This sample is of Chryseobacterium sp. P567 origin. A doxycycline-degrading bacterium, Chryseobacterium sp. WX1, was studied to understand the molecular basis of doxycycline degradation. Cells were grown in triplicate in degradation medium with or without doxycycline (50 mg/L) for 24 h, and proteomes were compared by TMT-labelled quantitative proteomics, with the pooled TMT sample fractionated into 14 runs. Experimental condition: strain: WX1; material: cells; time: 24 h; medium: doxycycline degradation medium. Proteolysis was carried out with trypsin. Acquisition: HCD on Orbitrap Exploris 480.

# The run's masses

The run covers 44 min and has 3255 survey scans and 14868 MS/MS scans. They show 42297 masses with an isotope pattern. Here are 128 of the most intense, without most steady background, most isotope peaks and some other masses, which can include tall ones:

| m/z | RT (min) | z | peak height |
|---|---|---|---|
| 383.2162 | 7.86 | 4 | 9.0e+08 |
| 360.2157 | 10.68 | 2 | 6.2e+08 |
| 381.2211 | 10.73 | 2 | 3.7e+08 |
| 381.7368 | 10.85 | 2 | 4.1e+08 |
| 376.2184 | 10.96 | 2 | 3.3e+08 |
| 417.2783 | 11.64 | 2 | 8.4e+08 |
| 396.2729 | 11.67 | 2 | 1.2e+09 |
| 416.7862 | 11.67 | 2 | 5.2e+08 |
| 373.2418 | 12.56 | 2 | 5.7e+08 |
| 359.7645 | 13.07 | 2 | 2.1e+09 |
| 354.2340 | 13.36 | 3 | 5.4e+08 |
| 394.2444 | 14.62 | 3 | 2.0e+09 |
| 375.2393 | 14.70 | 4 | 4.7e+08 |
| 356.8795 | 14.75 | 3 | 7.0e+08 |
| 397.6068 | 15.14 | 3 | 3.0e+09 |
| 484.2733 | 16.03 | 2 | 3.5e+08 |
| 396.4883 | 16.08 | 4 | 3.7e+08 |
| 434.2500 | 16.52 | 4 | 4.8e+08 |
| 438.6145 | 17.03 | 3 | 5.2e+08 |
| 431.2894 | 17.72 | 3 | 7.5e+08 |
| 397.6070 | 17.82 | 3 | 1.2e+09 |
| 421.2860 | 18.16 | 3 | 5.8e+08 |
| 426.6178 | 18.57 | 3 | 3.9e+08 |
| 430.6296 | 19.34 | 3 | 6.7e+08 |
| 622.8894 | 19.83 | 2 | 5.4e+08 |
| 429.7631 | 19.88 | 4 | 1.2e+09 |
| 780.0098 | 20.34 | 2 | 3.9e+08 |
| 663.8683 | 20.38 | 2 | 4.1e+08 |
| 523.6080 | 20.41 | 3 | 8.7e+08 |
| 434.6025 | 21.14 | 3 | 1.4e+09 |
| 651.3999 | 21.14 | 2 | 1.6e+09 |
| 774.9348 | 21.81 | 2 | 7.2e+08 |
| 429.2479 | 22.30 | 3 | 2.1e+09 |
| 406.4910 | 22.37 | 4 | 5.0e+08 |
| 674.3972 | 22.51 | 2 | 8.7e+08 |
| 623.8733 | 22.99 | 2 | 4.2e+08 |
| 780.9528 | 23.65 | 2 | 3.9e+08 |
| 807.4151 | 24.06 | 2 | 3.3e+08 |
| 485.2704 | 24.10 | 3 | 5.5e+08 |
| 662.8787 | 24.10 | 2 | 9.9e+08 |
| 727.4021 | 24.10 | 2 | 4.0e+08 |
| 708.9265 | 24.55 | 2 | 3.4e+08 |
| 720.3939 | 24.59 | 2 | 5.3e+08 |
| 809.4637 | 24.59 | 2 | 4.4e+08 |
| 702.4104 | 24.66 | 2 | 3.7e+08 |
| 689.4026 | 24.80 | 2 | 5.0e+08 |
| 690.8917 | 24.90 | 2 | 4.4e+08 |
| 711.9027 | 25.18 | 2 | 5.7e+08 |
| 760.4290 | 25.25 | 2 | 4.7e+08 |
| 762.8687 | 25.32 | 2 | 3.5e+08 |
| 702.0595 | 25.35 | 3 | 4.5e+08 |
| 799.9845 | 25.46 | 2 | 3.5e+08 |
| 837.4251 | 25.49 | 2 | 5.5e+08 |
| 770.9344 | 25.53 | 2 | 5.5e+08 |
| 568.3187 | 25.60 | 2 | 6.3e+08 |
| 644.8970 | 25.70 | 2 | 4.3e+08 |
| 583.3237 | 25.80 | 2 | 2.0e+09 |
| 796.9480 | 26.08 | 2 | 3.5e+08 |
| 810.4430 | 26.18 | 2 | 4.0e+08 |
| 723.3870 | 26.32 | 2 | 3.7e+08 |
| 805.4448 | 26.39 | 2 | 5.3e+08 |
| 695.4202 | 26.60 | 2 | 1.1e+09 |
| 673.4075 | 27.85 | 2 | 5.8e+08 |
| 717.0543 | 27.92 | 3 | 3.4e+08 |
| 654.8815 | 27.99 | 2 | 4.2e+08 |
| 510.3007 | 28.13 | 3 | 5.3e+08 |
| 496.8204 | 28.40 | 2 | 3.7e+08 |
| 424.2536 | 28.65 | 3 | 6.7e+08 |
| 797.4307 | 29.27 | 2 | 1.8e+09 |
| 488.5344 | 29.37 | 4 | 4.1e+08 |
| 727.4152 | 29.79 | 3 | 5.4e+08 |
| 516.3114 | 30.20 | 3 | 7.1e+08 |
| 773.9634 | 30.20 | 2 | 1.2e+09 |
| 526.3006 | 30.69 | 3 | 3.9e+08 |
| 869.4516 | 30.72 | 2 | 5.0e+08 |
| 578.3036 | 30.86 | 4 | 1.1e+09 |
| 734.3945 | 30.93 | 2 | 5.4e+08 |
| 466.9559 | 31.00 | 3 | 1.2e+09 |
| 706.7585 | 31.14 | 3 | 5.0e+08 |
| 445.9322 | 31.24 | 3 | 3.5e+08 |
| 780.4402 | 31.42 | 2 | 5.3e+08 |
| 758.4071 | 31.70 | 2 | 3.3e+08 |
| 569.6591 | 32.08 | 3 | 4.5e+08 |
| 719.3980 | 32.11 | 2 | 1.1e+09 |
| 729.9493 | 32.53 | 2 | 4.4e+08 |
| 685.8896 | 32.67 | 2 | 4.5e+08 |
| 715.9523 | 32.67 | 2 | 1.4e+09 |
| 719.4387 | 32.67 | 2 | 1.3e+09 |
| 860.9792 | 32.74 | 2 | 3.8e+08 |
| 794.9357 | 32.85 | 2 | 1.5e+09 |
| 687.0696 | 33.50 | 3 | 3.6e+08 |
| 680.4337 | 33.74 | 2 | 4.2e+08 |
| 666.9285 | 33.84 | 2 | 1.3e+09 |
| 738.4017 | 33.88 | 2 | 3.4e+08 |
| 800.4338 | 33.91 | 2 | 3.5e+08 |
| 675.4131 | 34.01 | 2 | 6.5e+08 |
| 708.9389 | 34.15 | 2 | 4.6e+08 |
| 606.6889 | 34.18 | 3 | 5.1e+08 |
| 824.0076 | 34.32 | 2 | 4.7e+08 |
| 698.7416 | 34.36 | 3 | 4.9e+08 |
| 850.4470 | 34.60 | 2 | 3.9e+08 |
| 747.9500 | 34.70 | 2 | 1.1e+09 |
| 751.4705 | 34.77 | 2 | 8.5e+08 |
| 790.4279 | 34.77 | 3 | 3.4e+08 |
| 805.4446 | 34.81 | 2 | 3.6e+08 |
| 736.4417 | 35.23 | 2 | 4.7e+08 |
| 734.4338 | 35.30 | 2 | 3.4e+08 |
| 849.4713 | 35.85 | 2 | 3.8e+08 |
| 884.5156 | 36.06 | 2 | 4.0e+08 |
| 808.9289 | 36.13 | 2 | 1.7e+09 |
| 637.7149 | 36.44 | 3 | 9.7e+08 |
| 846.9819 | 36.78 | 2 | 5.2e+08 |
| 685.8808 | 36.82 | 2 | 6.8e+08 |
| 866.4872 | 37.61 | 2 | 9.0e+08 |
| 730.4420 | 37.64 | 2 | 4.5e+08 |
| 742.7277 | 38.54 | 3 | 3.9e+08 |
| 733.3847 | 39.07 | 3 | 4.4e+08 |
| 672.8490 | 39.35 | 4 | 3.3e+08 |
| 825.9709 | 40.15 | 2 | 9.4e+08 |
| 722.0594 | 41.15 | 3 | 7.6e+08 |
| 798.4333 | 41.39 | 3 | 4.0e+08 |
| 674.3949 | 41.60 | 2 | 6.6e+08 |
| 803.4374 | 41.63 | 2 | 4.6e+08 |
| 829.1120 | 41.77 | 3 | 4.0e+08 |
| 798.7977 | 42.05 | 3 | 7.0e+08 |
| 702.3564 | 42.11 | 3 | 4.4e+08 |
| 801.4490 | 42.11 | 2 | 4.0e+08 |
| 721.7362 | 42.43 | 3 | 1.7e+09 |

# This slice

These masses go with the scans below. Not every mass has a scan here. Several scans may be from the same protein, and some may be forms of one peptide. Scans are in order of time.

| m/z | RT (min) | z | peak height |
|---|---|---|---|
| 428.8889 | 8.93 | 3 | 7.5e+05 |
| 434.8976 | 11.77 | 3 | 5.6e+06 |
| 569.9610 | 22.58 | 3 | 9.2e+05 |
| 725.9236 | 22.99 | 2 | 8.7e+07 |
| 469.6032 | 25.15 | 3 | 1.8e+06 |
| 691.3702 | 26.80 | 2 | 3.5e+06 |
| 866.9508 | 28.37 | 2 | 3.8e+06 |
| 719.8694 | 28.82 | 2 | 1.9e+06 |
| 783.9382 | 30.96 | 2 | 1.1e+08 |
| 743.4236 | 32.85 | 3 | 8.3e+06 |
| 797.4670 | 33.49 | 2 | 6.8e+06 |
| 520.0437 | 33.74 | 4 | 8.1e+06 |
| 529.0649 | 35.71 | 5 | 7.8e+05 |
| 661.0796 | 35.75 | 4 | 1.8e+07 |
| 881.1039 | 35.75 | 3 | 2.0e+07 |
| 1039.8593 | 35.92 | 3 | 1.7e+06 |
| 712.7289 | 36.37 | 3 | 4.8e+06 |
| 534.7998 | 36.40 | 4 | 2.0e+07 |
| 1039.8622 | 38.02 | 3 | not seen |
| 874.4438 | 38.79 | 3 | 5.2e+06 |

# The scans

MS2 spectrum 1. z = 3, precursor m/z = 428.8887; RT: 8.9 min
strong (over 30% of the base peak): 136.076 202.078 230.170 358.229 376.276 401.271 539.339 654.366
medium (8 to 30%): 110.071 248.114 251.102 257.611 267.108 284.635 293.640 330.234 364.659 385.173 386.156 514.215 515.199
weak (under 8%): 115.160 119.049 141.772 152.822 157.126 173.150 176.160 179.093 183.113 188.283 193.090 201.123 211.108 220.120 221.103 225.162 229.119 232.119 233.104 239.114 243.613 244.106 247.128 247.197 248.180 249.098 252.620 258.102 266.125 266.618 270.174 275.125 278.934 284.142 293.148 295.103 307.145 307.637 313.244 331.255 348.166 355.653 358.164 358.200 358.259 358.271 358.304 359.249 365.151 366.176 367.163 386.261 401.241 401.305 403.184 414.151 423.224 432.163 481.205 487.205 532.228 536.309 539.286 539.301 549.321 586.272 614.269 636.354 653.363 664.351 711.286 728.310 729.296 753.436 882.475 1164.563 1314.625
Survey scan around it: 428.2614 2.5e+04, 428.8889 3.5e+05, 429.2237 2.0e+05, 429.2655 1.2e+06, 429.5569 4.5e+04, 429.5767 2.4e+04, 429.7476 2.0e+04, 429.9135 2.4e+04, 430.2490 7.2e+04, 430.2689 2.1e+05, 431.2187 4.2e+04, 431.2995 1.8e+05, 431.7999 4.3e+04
Ions assigned: y(1) 376.276, imm Y 136.076, y(2) 539.339, intact tag 230.170, y(3) 654.366, imm H 110.071, b(3)-NH3 386.156, b(4)-NH3 515.199, b(4)-H2O^2+ 257.611, b(3)-H2O 385.173, b(2)-H2O 248.114, b(4)-H2O 514.215, b(6)-H2O^2+ 364.659, int(HE) 267.108, b(2)-NH3 249.098, int(HEVD) 481.205, b(6)-NH3 729.296, y(3)-H2O 636.354, b(4)-NH3^2+ 258.102, b(6)-NH3^2+ 365.151, b(3) 403.184, y(4) 753.436, b(3)-H2O^2+ 193.090, b(5)-NH3 614.269, b(2) 266.125, b(4) 532.228, int(HH) 275.125, b(5)-H2O^2+ 307.145, b(6)-H2O 728.310, int(HEV-H2O) 348.166, int(HEV) 366.176, b(5)-NH3^2+ 307.637, y(5) 882.475, y(2)^2+ 270.174, int(HE-CO) 239.114, y(1)-NH3 359.249, int(EV-CO) 201.123, int(EV) 229.119, b(4)^2+ 266.618, int(EV-H2O) 211.108
Top hit: QHHEVDYK[TMT6plex]
Match probability: 99%
From: Uncharacterized protein (EU348_18085, A0A411DRI6, Chryseobacterium indologenes)

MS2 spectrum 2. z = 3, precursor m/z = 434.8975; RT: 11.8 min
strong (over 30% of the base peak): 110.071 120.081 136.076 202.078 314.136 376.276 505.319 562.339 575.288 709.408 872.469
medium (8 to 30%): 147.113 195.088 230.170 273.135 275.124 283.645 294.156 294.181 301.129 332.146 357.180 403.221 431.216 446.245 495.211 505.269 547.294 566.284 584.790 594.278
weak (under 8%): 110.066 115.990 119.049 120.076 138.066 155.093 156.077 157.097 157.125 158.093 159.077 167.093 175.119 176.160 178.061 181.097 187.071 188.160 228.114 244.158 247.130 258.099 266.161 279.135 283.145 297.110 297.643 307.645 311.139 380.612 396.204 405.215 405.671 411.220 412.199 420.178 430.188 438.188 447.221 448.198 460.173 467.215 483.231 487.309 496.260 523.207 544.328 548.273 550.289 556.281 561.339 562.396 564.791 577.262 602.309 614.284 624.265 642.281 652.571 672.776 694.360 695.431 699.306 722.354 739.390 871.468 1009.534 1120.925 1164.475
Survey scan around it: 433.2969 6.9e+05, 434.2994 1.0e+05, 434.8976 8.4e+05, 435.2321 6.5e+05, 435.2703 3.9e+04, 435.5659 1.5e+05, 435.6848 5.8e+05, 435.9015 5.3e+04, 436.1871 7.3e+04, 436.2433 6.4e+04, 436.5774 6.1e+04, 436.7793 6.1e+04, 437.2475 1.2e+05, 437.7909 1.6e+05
Ions assigned: y(3) 562.339, imm F 120.081, imm H 110.071, y(1) 376.276, imm Y 136.076, y(4) 709.408, y(5) 872.469, y(2) 505.319, intact tag 230.170, y(6)^2+ 505.269, int(HY) 301.129, a(4) 403.221, int(GHH) 332.146, b(4) 431.216, int(GH) 195.088, b(3) 294.156, int(HY-CO) 273.135, a(5) 566.284, int(GHHY) 495.211, b(5) 594.278, int(HH) 275.124, y(3)-H2O 544.328, int(YF-CO) 283.145, y(2)-H2O 487.309, y(8)^2+ 602.309, int(GH-CO) 167.093, y(6) 1009.534, b(5)^2+ 297.643, int(HHY) 438.188, b(2) 157.097, y(2)-H2O^2+ 244.158, y(6)-H2O^2+ 496.260, int(YF) 311.139, int(GE-CO) 159.077, int(HH-CO) 247.130, a(3) 266.161, int(HYF) 448.198, int(GE) 187.071, y(7)-H2O^2+ 564.791
Top hit: VGHHYFGEK[TMT6plex]
Match probability: 99%
From: Uncharacterized protein (EU348_18085, A0A411DRI6, Chryseobacterium indologenes)

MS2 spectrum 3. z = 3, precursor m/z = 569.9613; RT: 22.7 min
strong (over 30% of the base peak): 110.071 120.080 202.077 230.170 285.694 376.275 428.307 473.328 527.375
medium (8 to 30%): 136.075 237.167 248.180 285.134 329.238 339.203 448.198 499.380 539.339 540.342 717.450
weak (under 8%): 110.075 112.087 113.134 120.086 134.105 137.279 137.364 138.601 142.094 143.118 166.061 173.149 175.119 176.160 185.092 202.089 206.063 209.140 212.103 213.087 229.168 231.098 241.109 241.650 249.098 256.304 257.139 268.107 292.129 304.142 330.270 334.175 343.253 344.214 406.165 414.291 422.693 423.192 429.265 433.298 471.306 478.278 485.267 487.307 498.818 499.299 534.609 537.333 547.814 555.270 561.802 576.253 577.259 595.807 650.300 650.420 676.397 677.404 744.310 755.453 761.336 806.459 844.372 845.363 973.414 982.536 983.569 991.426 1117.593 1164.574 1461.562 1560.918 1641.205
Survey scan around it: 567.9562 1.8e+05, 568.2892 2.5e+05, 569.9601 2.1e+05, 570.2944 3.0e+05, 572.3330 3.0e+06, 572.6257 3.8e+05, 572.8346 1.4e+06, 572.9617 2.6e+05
Ions assigned: y(2) 473.328, y(1) 376.275, imm F 120.080, intact tag 230.170, y(3)^2+ 285.694, imm H 110.071, imm Y 136.075, b(2) 285.134, y(2)^2+ 237.167, b(3) 448.198, y(4) 717.450, b(8) 991.426, int(YQ) 292.129, b(6) 761.336, b(7)-NH3 845.363, a(2) 257.139, b(7)-H2O 844.372, b(8)-H2O 973.414, int(TE) 231.098, b(6)-NH3 744.310, b(4) 576.253, int(TE-H2O) 213.087, b(7)-H2O^2+ M+1 423.192, b(7)-H2O^2+ 422.693
Top hit: FHYQGQTEFPPK[TMT6plex]
Match probability: 99%
From: SdiA-regulated family protein (EU348_14110, A0A411DPH9, Chryseobacterium indologenes)

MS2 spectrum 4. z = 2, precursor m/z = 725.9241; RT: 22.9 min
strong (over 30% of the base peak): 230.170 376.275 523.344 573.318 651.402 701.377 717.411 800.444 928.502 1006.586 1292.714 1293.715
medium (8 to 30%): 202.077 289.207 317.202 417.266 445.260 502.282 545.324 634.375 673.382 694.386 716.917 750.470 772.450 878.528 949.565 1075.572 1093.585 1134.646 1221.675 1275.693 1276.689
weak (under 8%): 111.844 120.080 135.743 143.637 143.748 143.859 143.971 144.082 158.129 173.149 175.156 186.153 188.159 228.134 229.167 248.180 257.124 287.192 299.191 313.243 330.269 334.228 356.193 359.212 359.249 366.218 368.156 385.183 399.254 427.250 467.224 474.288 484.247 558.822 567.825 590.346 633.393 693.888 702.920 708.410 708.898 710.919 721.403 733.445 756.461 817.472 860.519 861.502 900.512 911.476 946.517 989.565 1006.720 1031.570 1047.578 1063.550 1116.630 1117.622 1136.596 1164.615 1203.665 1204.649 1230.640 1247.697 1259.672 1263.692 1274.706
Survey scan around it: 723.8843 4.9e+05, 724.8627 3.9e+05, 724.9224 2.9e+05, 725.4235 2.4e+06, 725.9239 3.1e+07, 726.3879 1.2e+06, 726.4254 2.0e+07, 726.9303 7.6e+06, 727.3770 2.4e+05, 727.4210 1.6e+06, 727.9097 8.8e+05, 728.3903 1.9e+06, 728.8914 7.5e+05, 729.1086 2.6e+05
Ions assigned: intact tag 230.170, b(5) 701.377, y(3) 651.402, b(7) 928.502, y(2) 523.344, parent-NH3^2+ 717.411, b(6) 800.444, y(1) 376.275, y(7) 1006.586, b(4) 573.318, y(4) 750.470, b(1) 317.202, b(2) 445.260, parent-H2O^2+ 716.917, y(5) 878.528, b(8) 1075.572, b(3) 502.282, y(8) 1134.646, a(4) 545.324, a(5) 673.382, a(1) 289.207, y(6) 949.565, y(3)-NH3 634.375, a(6) 772.450, a(2) 417.266, y(5)-NH3 861.502, y(8)-NH3 1117.622, a(7) 900.512, a(8) 1047.578, y(3)-H2O 633.393, int(QGA) 257.124, a(3) 474.288, b(2)-H2O 427.250, int(QV) 228.134, int(QVQ) 356.193, b(7)-NH3 911.476, int(QGAQ) 385.183, imm F 120.080, y(7)-NH3 989.565, y(4)-NH3 733.445, y(1)-NH3 359.249, y(8)^2+ 567.825
Top hit: [TMT6plex]-SQGAQVQFK[TMT6plex]
Match probability: 99%
From: Leucine--tRNA ligase (leuS, A0A411DI35, Chryseobacterium indologenes)

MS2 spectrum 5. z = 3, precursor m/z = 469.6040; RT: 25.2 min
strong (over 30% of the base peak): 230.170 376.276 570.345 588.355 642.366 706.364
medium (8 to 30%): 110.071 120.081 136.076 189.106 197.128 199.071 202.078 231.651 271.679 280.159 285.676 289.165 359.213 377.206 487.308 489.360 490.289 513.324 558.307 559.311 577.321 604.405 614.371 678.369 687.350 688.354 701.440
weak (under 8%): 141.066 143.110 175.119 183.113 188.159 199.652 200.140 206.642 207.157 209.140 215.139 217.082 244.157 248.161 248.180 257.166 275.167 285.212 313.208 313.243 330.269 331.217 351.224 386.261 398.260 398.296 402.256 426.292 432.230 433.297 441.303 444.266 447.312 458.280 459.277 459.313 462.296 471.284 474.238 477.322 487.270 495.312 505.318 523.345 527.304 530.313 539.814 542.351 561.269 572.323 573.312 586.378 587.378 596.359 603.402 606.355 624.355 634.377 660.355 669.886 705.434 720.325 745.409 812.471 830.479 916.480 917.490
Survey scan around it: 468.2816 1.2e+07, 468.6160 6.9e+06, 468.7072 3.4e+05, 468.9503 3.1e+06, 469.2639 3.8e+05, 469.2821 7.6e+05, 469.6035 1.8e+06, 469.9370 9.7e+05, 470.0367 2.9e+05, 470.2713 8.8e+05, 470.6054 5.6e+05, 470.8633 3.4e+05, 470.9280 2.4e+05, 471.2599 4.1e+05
Ions assigned: nothing assigned
Top hit: unassigned

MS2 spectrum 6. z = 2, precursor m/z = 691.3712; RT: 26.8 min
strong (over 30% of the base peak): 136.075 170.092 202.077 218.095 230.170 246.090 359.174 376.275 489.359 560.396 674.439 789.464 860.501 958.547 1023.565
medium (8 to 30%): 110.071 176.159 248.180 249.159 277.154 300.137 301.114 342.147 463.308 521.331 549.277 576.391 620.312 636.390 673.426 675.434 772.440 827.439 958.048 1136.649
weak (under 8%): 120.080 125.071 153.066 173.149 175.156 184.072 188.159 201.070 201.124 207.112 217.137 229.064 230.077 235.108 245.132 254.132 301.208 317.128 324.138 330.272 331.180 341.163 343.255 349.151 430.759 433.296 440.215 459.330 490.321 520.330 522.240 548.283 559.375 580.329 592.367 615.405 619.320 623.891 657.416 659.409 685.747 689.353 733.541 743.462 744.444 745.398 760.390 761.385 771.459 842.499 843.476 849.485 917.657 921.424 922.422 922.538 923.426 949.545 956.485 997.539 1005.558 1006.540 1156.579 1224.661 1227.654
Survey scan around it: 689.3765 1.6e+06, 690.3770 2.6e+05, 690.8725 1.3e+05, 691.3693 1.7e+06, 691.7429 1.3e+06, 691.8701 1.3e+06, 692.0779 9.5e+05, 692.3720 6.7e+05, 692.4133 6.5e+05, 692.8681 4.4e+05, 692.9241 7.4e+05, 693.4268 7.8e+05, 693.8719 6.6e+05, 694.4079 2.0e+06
Ions assigned: y(1) 376.275, b(2) 246.090, intact tag 230.170, b(3) 359.174, y(6) 860.501, a(2) 218.095, y(5) 789.464, y(2) 489.359, y(7) 1023.565, y(3) 560.396, imm Y 136.075, int(LY-CO) 249.159, b(3)-NH3 342.147, int(LY) 277.154, y(8) 1136.649, y(5)-NH3 772.440, int(AND) 301.114, b(2)-NH3 229.064, b(3)-H2O 341.163, y(6)-NH3 843.476, int(YA-CO) 207.112, int(ND) 230.077, y(6)-H2O 842.499, int(YA) 235.108, int(YAN) 349.151, y(7)-H2O 1005.558, int(ML-CO) 217.137, y(4)-H2O 657.416, y(7)-NH3 1006.540, a(3) 331.180, int(ML) 245.132, y(5)-H2O 771.459, b(4) 522.240, y(6)^2+ 430.759
Top hit: NMLYANDALK[TMT6plex]
Match probability: 99%
From: Uncharacterized protein (EU348_18085, A0A411DRI6, Chryseobacterium indologenes) (or a close relative)

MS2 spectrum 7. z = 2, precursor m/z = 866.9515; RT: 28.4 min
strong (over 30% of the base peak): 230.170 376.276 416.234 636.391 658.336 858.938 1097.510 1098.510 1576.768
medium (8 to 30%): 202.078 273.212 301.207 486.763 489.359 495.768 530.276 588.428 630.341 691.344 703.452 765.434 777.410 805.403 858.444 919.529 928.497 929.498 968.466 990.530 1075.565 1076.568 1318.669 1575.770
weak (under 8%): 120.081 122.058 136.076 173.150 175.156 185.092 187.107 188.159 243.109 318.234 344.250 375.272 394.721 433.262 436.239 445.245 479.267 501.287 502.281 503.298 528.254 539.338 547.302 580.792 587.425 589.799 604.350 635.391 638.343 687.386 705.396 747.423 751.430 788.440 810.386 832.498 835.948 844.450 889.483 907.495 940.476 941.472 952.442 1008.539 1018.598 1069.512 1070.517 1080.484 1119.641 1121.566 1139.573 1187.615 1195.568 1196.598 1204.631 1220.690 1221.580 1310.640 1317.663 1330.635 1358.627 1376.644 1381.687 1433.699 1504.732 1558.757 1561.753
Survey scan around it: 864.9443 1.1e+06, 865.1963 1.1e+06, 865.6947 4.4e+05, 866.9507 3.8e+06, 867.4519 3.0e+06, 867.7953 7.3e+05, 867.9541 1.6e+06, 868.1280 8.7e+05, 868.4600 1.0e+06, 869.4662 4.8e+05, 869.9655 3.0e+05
Ions assigned: y(3) 636.391, intact tag 230.170, y(1) 376.276, b(2) 416.234, b(7) 1097.510, b(4) 658.336, b(5) 805.403, b(6) 968.466, b(1) 301.207, y(4) 765.434, b(3) 530.276, y(5) 928.497, a(4) 630.341, a(1) 273.212, parent-NH3^2+ 858.444, a(5) 777.410, y(6) 1075.565, a(7) M+1 1070.517, a(6) M+1 941.472, a(6) 940.476, y(2) 539.338, y(4)-H2O 747.423, a(7) 1069.512, imm Y 136.076, a(3) 502.281, b(7)-NH3 1080.484, int(NQ) 243.109, y(8) 1317.663, imm F 120.081
Top hit: [TMT6plex]-ADNQFYEPYK[TMT6plex]
Match probability: 99%
From: Helix-turn-helix domain-containing protein (EG352_07570, A0AAD1DUR3, Chryseobacterium indologenes)

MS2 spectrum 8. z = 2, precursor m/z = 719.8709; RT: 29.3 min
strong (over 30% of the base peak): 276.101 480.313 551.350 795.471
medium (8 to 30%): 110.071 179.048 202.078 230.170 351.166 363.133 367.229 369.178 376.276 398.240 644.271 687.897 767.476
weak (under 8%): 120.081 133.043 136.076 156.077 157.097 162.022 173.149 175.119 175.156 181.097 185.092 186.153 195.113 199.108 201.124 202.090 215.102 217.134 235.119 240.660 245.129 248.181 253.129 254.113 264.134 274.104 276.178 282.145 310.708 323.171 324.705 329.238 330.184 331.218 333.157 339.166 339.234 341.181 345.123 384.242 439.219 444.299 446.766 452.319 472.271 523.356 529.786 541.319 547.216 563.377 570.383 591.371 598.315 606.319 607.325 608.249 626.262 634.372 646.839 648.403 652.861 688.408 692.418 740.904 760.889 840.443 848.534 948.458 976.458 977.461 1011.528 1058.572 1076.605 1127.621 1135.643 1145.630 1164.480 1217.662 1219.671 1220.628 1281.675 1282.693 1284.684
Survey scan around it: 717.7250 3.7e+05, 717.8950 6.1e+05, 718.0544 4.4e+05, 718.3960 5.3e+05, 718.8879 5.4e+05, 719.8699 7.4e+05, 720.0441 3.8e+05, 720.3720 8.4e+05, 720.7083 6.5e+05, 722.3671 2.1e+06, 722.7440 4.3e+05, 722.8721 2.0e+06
Ions assigned: y(2) 276.101, b(3) 551.350, b(5) 795.471, b(2) 480.313, y(6) 644.271, intact tag 230.170, a(5) 767.476, y(1) 179.048, b(1) 367.229, imm H 110.071, int(PPSS) 369.178, y(3) 363.133, b(5)^2+ 398.240, int(PPS-H2O) 264.134, b(9)-H2O 1145.630, b(4) 648.403, int(PPS) 282.145, y(5) 547.216, a(2) 452.319, int(PS) 185.092, imm C(cam) 133.043, int(PF-CO) 217.134, a(1) 339.234, imm F 120.081, int(PS-CO) 157.097, y(6)-H2O 626.262, b(6)^2+ 446.766, int(PP) 195.113, a(3) 523.356, int(PF) 245.129, y(3)-H2O 345.123, b(8) 1076.605
Top hit: [TMT6plex]-HLAPFPPSSPC[Carbamidomethyl]
Match probability: 99%
From: BrxA/BrxB family bacilliredoxin (EG352_14525, A0A1Z3W628, Chryseobacterium indologenes)

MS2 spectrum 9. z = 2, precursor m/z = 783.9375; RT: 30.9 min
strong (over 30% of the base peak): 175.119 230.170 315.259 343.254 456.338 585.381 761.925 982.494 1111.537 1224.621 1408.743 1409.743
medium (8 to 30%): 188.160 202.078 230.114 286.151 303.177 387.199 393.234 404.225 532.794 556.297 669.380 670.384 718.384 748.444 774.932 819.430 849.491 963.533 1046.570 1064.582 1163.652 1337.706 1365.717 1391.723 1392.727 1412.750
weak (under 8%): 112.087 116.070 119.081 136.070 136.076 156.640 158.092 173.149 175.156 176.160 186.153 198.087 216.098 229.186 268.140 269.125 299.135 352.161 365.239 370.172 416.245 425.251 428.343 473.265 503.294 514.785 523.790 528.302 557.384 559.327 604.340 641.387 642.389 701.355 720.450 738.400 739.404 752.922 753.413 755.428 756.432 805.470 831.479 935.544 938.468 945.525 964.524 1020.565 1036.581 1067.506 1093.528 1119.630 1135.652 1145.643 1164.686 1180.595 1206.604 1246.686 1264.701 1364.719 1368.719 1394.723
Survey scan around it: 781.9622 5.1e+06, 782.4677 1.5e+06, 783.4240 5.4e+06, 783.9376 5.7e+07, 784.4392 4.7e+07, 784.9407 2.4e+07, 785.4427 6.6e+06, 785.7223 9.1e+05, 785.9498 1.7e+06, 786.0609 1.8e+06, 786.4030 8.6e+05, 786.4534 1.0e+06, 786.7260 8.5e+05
Ions assigned: intact tag 230.170, y(10) 1224.621, b(1) 343.254, y(1) 175.119, b(3) 585.381, a(1) 315.259, y(9) 1111.537, y(8) 982.494, b(2) 456.338, b(4) 748.444, b(7) 1064.582, b(6) 963.533, b(5) 849.491, y(7) 819.430, parent-H2O^2+ 774.932, y(3)-NH3 387.199, b(8) 1163.652, b(7)-H2O 1046.570, y(2)-NH3 286.151, int(TQ) 230.114, y(3) 404.225, y(6) 718.384, y(2) 303.177, b(8)-H2O 1145.643, a(2) 428.343, y(5) 604.340, a(3) 557.384, b(9) 1264.701, a(7) 1036.581, imm Y 136.076, y(1)-NH3 158.092, b(9)-H2O 1246.686, a(4) 720.450, y(4) 503.294, b(5)-H2O 831.479, int(TN) 216.098, int(TN-H2O) 198.087, y(6)-NH3 701.355, y(9)-H2O 1093.528, imm R-NH3 112.087, y(10)-H2O 1206.604, a(8) 1135.652, a(6) 935.544, b(6)-H2O 945.525
Top hit: [TMT6plex]-LLEYTNTVTQR
Match probability: 99%
From: Elongation factor 4 (lepA, A0A411DS79, Chryseobacterium indologenes)

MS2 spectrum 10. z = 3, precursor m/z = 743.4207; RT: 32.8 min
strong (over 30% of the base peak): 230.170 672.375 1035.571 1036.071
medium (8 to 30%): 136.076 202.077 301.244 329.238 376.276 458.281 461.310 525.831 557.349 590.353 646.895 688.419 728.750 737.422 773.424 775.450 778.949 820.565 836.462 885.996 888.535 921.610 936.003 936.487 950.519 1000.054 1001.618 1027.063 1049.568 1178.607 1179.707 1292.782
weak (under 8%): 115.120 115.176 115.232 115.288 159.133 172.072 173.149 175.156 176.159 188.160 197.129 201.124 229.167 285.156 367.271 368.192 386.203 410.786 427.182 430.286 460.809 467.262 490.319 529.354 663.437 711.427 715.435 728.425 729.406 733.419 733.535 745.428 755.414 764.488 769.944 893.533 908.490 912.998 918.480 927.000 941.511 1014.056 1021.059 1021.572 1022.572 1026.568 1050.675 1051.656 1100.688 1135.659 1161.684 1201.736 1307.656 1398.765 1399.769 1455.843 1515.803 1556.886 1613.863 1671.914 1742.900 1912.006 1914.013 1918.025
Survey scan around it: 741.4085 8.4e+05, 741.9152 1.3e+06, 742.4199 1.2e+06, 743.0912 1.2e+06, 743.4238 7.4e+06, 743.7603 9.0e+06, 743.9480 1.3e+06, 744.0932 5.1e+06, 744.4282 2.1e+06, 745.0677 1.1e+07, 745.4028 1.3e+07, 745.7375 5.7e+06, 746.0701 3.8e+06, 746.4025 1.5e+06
Ions assigned: intact tag 230.170, b(4) 672.375, b(6) 936.487, y(9)^2+ 778.949, y(1) 376.276, b(2) 458.281, y(4)^2+ 461.310, parent-H2O^3+ 737.422, y(12)^2+ 950.519, b(1) 329.238, b(5) 773.424, imm Y 136.076, y(6) 1179.707, y(5)^2+ 525.831, y(11)^2+ 885.996, a(1) 301.244, y(4) 921.610, b(3) 557.349, y(3) 820.565, b(7) 1049.568, y(7)^2+ 646.895, y(10)^2+ 836.462, y(6)^2+ 590.353, y(7) 1292.782, b(8) 1178.607, y(8)^2+ 728.425, b(9) 1307.656, b(12)^2+ 927.000, y(3)^2+ 410.786, b(6)-H2O 918.480, b(5)-H2O 755.414, a(6) 908.490, y(2) 733.535, a(2) 430.286, a(3) 529.354, y(12)-H2O^2+ 941.511, a(7) 1021.572, y(8) 1455.843, y(2)^2+ 367.271, y(10) 1671.914, a(5) 745.428, y(6)-H2O 1161.684, y(9)-H2O^2+ 769.944, y(9) 1556.886
Top hit: [TMT6plex]-VEVDTYIEETSK[TMT6plex]K[TMT6plex]
Match probability: 90%
From: Leucine--tRNA ligase (leuS, A0A411DI35, Chryseobacterium indologenes)

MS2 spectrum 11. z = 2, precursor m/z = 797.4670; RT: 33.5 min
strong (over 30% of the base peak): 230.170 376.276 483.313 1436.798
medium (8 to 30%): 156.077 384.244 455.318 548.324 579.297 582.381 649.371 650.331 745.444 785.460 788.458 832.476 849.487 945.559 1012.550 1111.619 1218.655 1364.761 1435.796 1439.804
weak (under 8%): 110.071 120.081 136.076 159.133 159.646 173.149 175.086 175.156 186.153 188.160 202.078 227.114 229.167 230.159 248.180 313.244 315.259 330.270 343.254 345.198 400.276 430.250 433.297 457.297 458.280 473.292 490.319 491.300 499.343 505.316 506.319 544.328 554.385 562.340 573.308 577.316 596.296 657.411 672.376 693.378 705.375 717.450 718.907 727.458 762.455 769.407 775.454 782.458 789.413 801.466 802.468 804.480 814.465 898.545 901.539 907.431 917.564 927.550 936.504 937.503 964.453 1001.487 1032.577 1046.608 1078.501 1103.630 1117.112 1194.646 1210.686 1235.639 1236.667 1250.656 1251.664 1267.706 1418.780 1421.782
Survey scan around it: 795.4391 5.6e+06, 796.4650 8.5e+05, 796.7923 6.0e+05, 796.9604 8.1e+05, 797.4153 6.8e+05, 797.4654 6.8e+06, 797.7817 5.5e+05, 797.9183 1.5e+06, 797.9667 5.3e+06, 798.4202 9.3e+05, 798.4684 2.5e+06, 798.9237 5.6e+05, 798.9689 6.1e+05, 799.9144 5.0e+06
Ions assigned: intact tag 230.170, y(1) 376.276, b(3) 483.313, b(4) 582.381, y(7) 1012.550, b(10) 1218.655, y(8) 1111.619, a(3) 455.318, y(6) 849.487, b(6) 832.476, y(4) 649.371, b(5) 745.444, b(2) 384.244, y(3) 548.324, parent-H2O^2+ 788.458, b(7) 945.559, y(5) 762.455, b(8) 1046.608, a(4) 554.385, y(10) 1267.706, a(5) 717.450, imm Y 136.076, b(7)-H2O 927.550, y(2) 491.300, y(9) 1210.686, b(6)-H2O 814.465, b(9) 1103.630, a(7) 917.564, a(6) 804.480, y(2)-H2O 473.292
Top hit: [TMT6plex]-PGVVYSLTGDK[TMT6plex]
Match probability: 99%
From: BrxA/BrxB family bacilliredoxin (EG352_14525, A0A1Z3W628, Chryseobacterium indologenes)

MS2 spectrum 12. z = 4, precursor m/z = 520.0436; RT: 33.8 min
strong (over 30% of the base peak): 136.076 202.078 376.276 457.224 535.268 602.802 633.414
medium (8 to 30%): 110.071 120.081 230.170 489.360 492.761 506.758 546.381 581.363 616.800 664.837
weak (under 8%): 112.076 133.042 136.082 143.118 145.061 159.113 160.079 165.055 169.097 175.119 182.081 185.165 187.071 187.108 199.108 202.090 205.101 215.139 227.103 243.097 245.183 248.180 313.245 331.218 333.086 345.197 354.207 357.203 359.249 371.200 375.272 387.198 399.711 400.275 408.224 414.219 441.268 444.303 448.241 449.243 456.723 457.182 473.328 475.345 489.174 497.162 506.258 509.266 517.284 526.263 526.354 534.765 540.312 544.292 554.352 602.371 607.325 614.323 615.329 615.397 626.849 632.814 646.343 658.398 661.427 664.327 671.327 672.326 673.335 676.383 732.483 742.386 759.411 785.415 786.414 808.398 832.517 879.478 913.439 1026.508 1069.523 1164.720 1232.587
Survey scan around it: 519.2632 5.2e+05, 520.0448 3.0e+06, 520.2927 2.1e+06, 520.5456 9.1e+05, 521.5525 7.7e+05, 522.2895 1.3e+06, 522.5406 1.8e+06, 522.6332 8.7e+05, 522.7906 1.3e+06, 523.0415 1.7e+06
Ions assigned: b(8)^2+ 535.268, y(1) 376.276, b(6)^2+ 457.224, y(4) 633.414, imm Y 136.076, b(9)^2+ 616.800, imm H 110.071, y(2) 489.360, y(3) 546.381, intact tag 230.170, b(7)^2+ 506.758, b(3) 581.363, b(8) 1069.523, y(5) 732.483, b(4)^2+ 371.200, b(2) 444.303, b(5)^2+ 399.711, b(6) 913.439, b(8)-H2O^2+ 526.263, y(2)^2+ 245.183, int(SG) 145.061, y(9) 1164.720, b(9) 1232.587, int(C[Carbamidomethyl]GD) 333.086, int(VS) 187.108, imm C(cam) 133.042, y(1)-NH3 359.249, int(VS-H2O) 169.097, y(4)-H2O 615.397, int(VS-CO) 159.113, b(1) 331.218
Top hit: [TMT6plex]-TIHC[Carbamidomethyl]GDVGYLVSGIK[TMT6plex]
Match probability: 99%
From: Elongation factor 4 (lepA, A0A411DS79, Chryseobacterium indologenes)

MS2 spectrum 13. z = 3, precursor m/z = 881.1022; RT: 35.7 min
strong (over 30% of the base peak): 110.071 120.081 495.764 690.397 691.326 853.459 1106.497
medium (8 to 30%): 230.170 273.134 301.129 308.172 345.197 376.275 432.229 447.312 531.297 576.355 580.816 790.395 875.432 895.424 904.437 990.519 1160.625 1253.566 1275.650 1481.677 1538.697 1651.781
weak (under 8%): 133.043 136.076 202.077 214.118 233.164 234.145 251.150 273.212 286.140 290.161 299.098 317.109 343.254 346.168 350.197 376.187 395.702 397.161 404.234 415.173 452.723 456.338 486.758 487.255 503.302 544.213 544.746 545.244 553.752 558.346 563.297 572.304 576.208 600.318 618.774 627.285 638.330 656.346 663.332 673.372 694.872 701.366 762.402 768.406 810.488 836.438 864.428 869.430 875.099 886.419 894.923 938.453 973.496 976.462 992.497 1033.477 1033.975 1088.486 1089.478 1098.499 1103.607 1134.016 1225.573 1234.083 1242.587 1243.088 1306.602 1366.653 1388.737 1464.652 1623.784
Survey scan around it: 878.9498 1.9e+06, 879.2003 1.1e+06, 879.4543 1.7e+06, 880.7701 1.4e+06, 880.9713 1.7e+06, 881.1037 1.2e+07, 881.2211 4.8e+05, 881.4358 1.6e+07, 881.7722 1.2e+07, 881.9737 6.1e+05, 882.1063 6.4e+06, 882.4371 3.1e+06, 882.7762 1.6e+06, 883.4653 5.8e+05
Ions assigned: imm H 110.071, y(5) 853.459, y(4) 690.397, b(8) 1106.497, y(6)^2+ 495.764, b(4) 691.326, imm F 120.081, y(6) 990.519, y(2) 447.312, b(5) 790.395, intact tag 230.170, y(1) 376.275, b(3) 531.297, y(3) 576.355, b(6) 904.437, b(9) 1253.566, b(11) 1481.677, b(1) 345.197, b(12) 1538.697, b(13) 1651.781, y(8)^2+ 580.816, b(2) 432.229, int(HY-CO) 273.134, int(HY) 301.129, parent-NH3^3+ 875.432, int(GLH) 308.172, b(14)^2+ M+1 895.424, y(9) 1275.650, y(8) 1160.625, b(14)^2+ 894.923, a(3) 503.302, int(NSD) 317.109, y(4)-NH3 673.372, imm C(cam) 133.043, a(4) 663.332, a(5) 762.402, b(10) 1366.653, y(11)^2+ 768.406, a(13) 1623.784, b(8)-NH3 1089.478, y(9)^2+ 638.330, y(3)-H2O 558.346, y(5)-NH3 836.438, b(16)^2+ M+1 1033.975, y(13)^2+ 869.430, int(LH) 251.150, int(LN[Deamidated]G) 286.140, y(6)-NH3^2+ 487.255, int(VN) 214.118, int(DFL) 376.187, a(9) 1225.573, y(10) 1388.737, y(8)-NH3^2+ 572.304, int(HYNE) 544.213, y(6)-H2O^2+ 486.758, y(7) 1103.607, imm Y 136.076, parent-H2O^3+ 875.099, b(15)^2+ 976.462, y(10)^2+ 694.872, a(2) 404.234, b(16)^2+ 1033.477, int(NSD-H2O) 299.098, b(11)-NH3 1464.652, int(HYN) 415.173, b(8)-H2O 1088.486, y(6)-NH3 973.496
Top hit: [TMT6plex]-DSVC[Carbamidomethyl]VNSDFLN[Deamidated]GLHYNEAK[TMT6plex]
Match probability: 99%
From: Leucine--tRNA ligase (leuS, A0A411DI35, Chryseobacterium indologenes)

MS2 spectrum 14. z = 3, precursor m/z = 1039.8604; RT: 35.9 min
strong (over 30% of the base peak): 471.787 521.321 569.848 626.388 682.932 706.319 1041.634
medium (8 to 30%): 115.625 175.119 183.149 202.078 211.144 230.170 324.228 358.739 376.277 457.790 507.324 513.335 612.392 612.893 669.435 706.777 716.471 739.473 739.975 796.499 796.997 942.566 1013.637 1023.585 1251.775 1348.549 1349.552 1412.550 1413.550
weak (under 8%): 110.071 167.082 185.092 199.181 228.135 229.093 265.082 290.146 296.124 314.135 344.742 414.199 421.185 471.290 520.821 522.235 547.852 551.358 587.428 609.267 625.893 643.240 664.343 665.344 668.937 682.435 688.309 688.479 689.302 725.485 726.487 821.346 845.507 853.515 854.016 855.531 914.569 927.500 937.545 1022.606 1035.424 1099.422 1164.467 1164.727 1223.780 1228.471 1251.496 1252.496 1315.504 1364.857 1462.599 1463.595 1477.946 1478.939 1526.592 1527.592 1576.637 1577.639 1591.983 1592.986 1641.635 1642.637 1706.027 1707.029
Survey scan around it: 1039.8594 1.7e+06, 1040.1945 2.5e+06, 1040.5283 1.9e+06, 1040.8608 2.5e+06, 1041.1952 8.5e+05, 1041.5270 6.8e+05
Ions assigned: y(6) 706.319, b(7)^2+ 626.388, b(5)^2+ 521.321, b(8)^2+ 682.932, b(6)^2+ 569.848, b(4)^2+ 471.787, b(5) 1041.634, b(4) 942.566, y(1) 175.119, b(2) 716.471, y(12)-CH4SO M+1 1349.552, b(9)^2+ M+1 739.975, y(12)-CH4SO 1348.549, b(10)^2+ M+1 796.997, b(9)^2+ 739.473, int(PIL) 324.228, b(2)^2+ 358.739, int(PI) 211.144, b(7) 1251.775, b(10)^2+ 796.499, int(PI-CO) 183.149, y(12) M+1 1413.550, y(12) 1412.550, intact tag 230.170, a(5) 1013.637, y(12)^2+ 706.777, b(8) 1364.857, b(1) 587.428, y(7) 821.346, b(11)^2+ M+1 854.016, y(14)-CH4SO M+1 1577.639, b(11)^2+ 853.515, y(9)-CH4SO 1035.424, b(10) M+1 1592.986, y(14)-CH4SO 1576.637, y(13)-CH4SO M+1 1463.595, y(9) 1099.422, y(11)-CH4SO M+1 1252.496, y(6)-H2O 688.309, int(PSE) 314.135, int(PS) 185.092, a(7) 1223.780, b(10) 1591.983, int(IN) 228.135, y(10)-CH4SO 1164.467, y(13)-CH4SO 1462.599, b(9) M+1 1478.939, a(4) 914.569, y(11) 1315.504, int(NN) 229.093, b(11) M+1 1707.029, y(11)-CH4SO 1251.496, y(4) 522.235, a(2) 688.479, b(9) 1477.946, y(3) 421.185, y(5) 609.267, int(PSE-H2O) 296.124, y(2) 290.146, y(10) 1228.471, int(PILIN) 551.358, y(13) M+1 1527.592, b(11) 1706.027, y(13) 1526.592, int(PS-H2O) 167.082
Top hit: [TMT6plex]-K[TMT6plex]EPEVPILINNPSEMM[Oxidation]DPSTMDR
Match probability: 50%
Other contenders: [TMT6plex]-K[TMT6plex]EPEVPILINNPSEM[Oxidation]MDPSTMDR - 45%
Same sequence; the site is what is uncertain.
From: Elongation factor 4 (lepA, A0A411DS79, Chryseobacterium indologenes)

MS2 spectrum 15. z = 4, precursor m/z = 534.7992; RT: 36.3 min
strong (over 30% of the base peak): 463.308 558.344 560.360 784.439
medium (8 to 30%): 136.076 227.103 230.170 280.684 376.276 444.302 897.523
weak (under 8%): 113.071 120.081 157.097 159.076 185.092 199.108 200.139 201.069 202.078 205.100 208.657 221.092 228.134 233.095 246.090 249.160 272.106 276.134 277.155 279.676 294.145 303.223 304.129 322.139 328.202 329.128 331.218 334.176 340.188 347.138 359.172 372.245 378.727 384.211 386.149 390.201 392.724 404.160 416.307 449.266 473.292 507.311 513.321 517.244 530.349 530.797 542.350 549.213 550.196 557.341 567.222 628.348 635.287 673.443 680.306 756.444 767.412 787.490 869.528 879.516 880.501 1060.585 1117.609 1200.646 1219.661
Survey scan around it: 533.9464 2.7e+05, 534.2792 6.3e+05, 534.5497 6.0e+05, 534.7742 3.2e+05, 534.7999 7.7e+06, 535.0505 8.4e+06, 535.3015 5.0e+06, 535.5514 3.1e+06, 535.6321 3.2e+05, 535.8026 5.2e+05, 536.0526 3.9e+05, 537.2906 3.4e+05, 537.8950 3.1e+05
Ions assigned: y(3) 560.360, b(3) 558.344, b(5) 784.439, y(2) 463.308, y(3)^2+ 280.684, b(6) 897.523, imm Y 136.076, y(1) 376.276, b(2) 444.302, int(PE) 227.103, intact tag 230.170, int(MN) 246.090, int(YGT-H2O) 304.129, int(PE-CO) 199.108, b(1) 331.218, y(3)-H2O 542.350, a(5) 756.444, int(YGT) 322.139, b(7) 1060.585, a(3) 530.349, int(YG) 221.092, a(6) 869.528, b(9)-H2O 1200.646, int(PS-CO) 157.097, y(4) 673.443, int(MNI) 359.172, int(IN-CO) 200.139, int(TM) 233.095, b(8) 1117.609, a(2) 416.307, int(TMN) 347.138, int(IY-CO) 249.160, y(5) 787.490, b(6)-NH3 880.501, int(GT) 159.076, int(TM-CO) 205.100, int(IY) 277.155, int(GTMN) 404.160, b(5)-NH3 767.412, int(PEI) 340.188, int(TMN-H2O) 329.128, int(IYG) 334.176, int(PS) 185.092, int(IN) 228.134, b(6)-H2O 879.516, a(1) 303.223
Top hit: [TMT6plex]-TINPEIYGTMNIPSK[TMT6plex]
Match probability: 99%
From: Uncharacterized protein (EU348_18085, A0A411DRI6, Chryseobacterium indologenes)

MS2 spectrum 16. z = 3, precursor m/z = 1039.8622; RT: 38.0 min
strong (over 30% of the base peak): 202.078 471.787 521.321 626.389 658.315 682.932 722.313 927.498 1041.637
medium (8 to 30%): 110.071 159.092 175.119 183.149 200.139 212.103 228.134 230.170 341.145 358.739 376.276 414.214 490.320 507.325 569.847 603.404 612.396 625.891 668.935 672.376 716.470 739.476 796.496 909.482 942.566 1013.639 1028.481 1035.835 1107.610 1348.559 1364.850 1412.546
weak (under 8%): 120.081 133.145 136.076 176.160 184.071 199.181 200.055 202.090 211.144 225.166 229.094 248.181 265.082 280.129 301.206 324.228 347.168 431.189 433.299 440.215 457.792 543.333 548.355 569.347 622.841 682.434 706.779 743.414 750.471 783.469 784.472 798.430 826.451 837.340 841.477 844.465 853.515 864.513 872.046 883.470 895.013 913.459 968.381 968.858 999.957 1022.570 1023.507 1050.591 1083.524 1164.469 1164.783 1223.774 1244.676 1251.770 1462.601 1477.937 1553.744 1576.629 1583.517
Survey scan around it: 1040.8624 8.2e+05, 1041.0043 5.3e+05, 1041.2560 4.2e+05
Ions assigned: b(7)^2+ 626.389, b(8)^2+ 682.932, b(5)^2+ 521.321, y(6)-CH4SO 658.315, y(6) 722.313, b(4)^2+ 471.787, b(5) 1041.637, b(6)^2+ 569.847, intact tag 230.170, b(4) 942.566, b(2) 716.470, b(9)^2+ 739.476, y(12)-CH4SO 1348.559, b(10)^2+ 796.496, b(2)^2+ 358.739, y(12) 1412.546, b(8) 1364.850, y(1) 175.119, a(5) 1013.639, b(7) 1251.770, b(11)^2+ 853.515, int(PIL) 324.228, b(9) 1477.937, y(12)^2+ 706.779, y(7) 837.340, a(7) 1223.774, y(8) 968.381, y(10)-CH4SO 1164.469, y(13)-CH4SO 1462.601, y(14)-CH4SO 1576.629
Top hit: [TMT6plex]-K[TMT6plex]EPEVPILINNPSEMMDPSTM[Oxidation]DR
Match probability: 99%
From: Elongation factor 4 (lepA, A0A411DS79, Chryseobacterium indologenes)

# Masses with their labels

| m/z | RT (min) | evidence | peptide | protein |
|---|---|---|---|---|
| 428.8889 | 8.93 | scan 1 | QHHEVDYK[TMT6plex] | Uncharacterized protein (A0A411DRI6) |
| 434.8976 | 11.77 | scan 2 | VGHHYFGEK[TMT6plex] | Uncharacterized protein (A0A411DRI6) |
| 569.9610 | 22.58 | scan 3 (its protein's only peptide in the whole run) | FHYQGQTEFPPK[TMT6plex] | SdiA-regulated family protein (A0A411DPH9) (rests on one peptide) |
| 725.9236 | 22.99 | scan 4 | [TMT6plex]-SQGAQVQFK[TMT6plex] | leuS |
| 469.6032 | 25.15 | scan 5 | not assigned | - |
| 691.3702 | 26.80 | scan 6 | NMLYANDALK[TMT6plex] | Uncharacterized protein (A0A411DRI6) (or a close relative) |
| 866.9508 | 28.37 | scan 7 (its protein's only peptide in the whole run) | [TMT6plex]-ADNQFYEPYK[TMT6plex] | Helix-turn-helix domain-containing protein (A0AAD1DUR3) (rests on one peptide) |
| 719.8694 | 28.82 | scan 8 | [TMT6plex]-HLAPFPPSSPC[Carbamidomethyl] | BrxA/BrxB family bacilliredoxin (A0A1Z3W628) |
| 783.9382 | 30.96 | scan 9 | [TMT6plex]-LLEYTNTVTQR | lepA |
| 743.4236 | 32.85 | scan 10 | [TMT6plex]-VEVDTYIEETSK[TMT6plex]K[TMT6plex] | leuS |
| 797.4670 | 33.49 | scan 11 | [TMT6plex]-PGVVYSLTGDK[TMT6plex] | BrxA/BrxB family bacilliredoxin (A0A1Z3W628) |
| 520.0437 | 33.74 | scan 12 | [TMT6plex]-TIHC[Carbamidomethyl]GDVGYLVSGIK[TMT6plex] | lepA |
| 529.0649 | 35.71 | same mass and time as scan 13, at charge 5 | [TMT6plex]-DSVC[Carbamidomethyl]VNSDFLN[Deamidated]GLHYNEAK[TMT6plex] | leuS |
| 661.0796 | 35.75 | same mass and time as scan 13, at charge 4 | [TMT6plex]-DSVC[Carbamidomethyl]VNSDFLN[Deamidated]GLHYNEAK[TMT6plex] | leuS |
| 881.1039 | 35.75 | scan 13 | [TMT6plex]-DSVC[Carbamidomethyl]VNSDFLN[Deamidated]GLHYNEAK[TMT6plex] | leuS |
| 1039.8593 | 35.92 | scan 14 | [TMT6plex]-K[TMT6plex]EPEVPILINNPSEMM[Oxidation]DPSTMDR (site uncertain) | lepA |
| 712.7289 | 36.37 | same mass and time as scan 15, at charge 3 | [TMT6plex]-TINPEIYGTMNIPSK[TMT6plex] | Uncharacterized protein (A0A411DRI6) |
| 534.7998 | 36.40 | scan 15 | [TMT6plex]-TINPEIYGTMNIPSK[TMT6plex] | Uncharacterized protein (A0A411DRI6) |
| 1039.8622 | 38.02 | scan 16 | [TMT6plex]-K[TMT6plex]EPEVPILINNPSEMMDPSTM[Oxidation]DR | lepA |
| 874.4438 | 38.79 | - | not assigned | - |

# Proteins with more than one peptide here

- Scans 1, 2, 6 and 15: 4 peptides of Uncharacterized protein (EU348_18085, A0A411DRI6, Chryseobacterium indologenes). These scans cover residues 45-59, 245-253, 284-293 and 296-303 of its 563 residues. 1 of the peptides could also come from a close relative.
- Scans 4, 10 and 13: 3 peptides of Leucine--tRNA ligase (leuS, A0A411DI35, Chryseobacterium indologenes). These scans cover residues 282-290, 333-345 and 432-450 of its 937 residues.
- Scans 8 and 11: 2 peptides of BrxA/BrxB family bacilliredoxin (EG352_14525, A0A1Z3W628, Chryseobacterium indologenes). These scans cover residues 55-65 and 88-98 of its 136 residues.
- Scans 9, 12, 14 and 16: 3 peptides of Elongation factor 4 (lepA, A0A411DS79, Chryseobacterium indologenes). These scans cover residues 24-34, 248-262 and 377-399 of its 598 residues.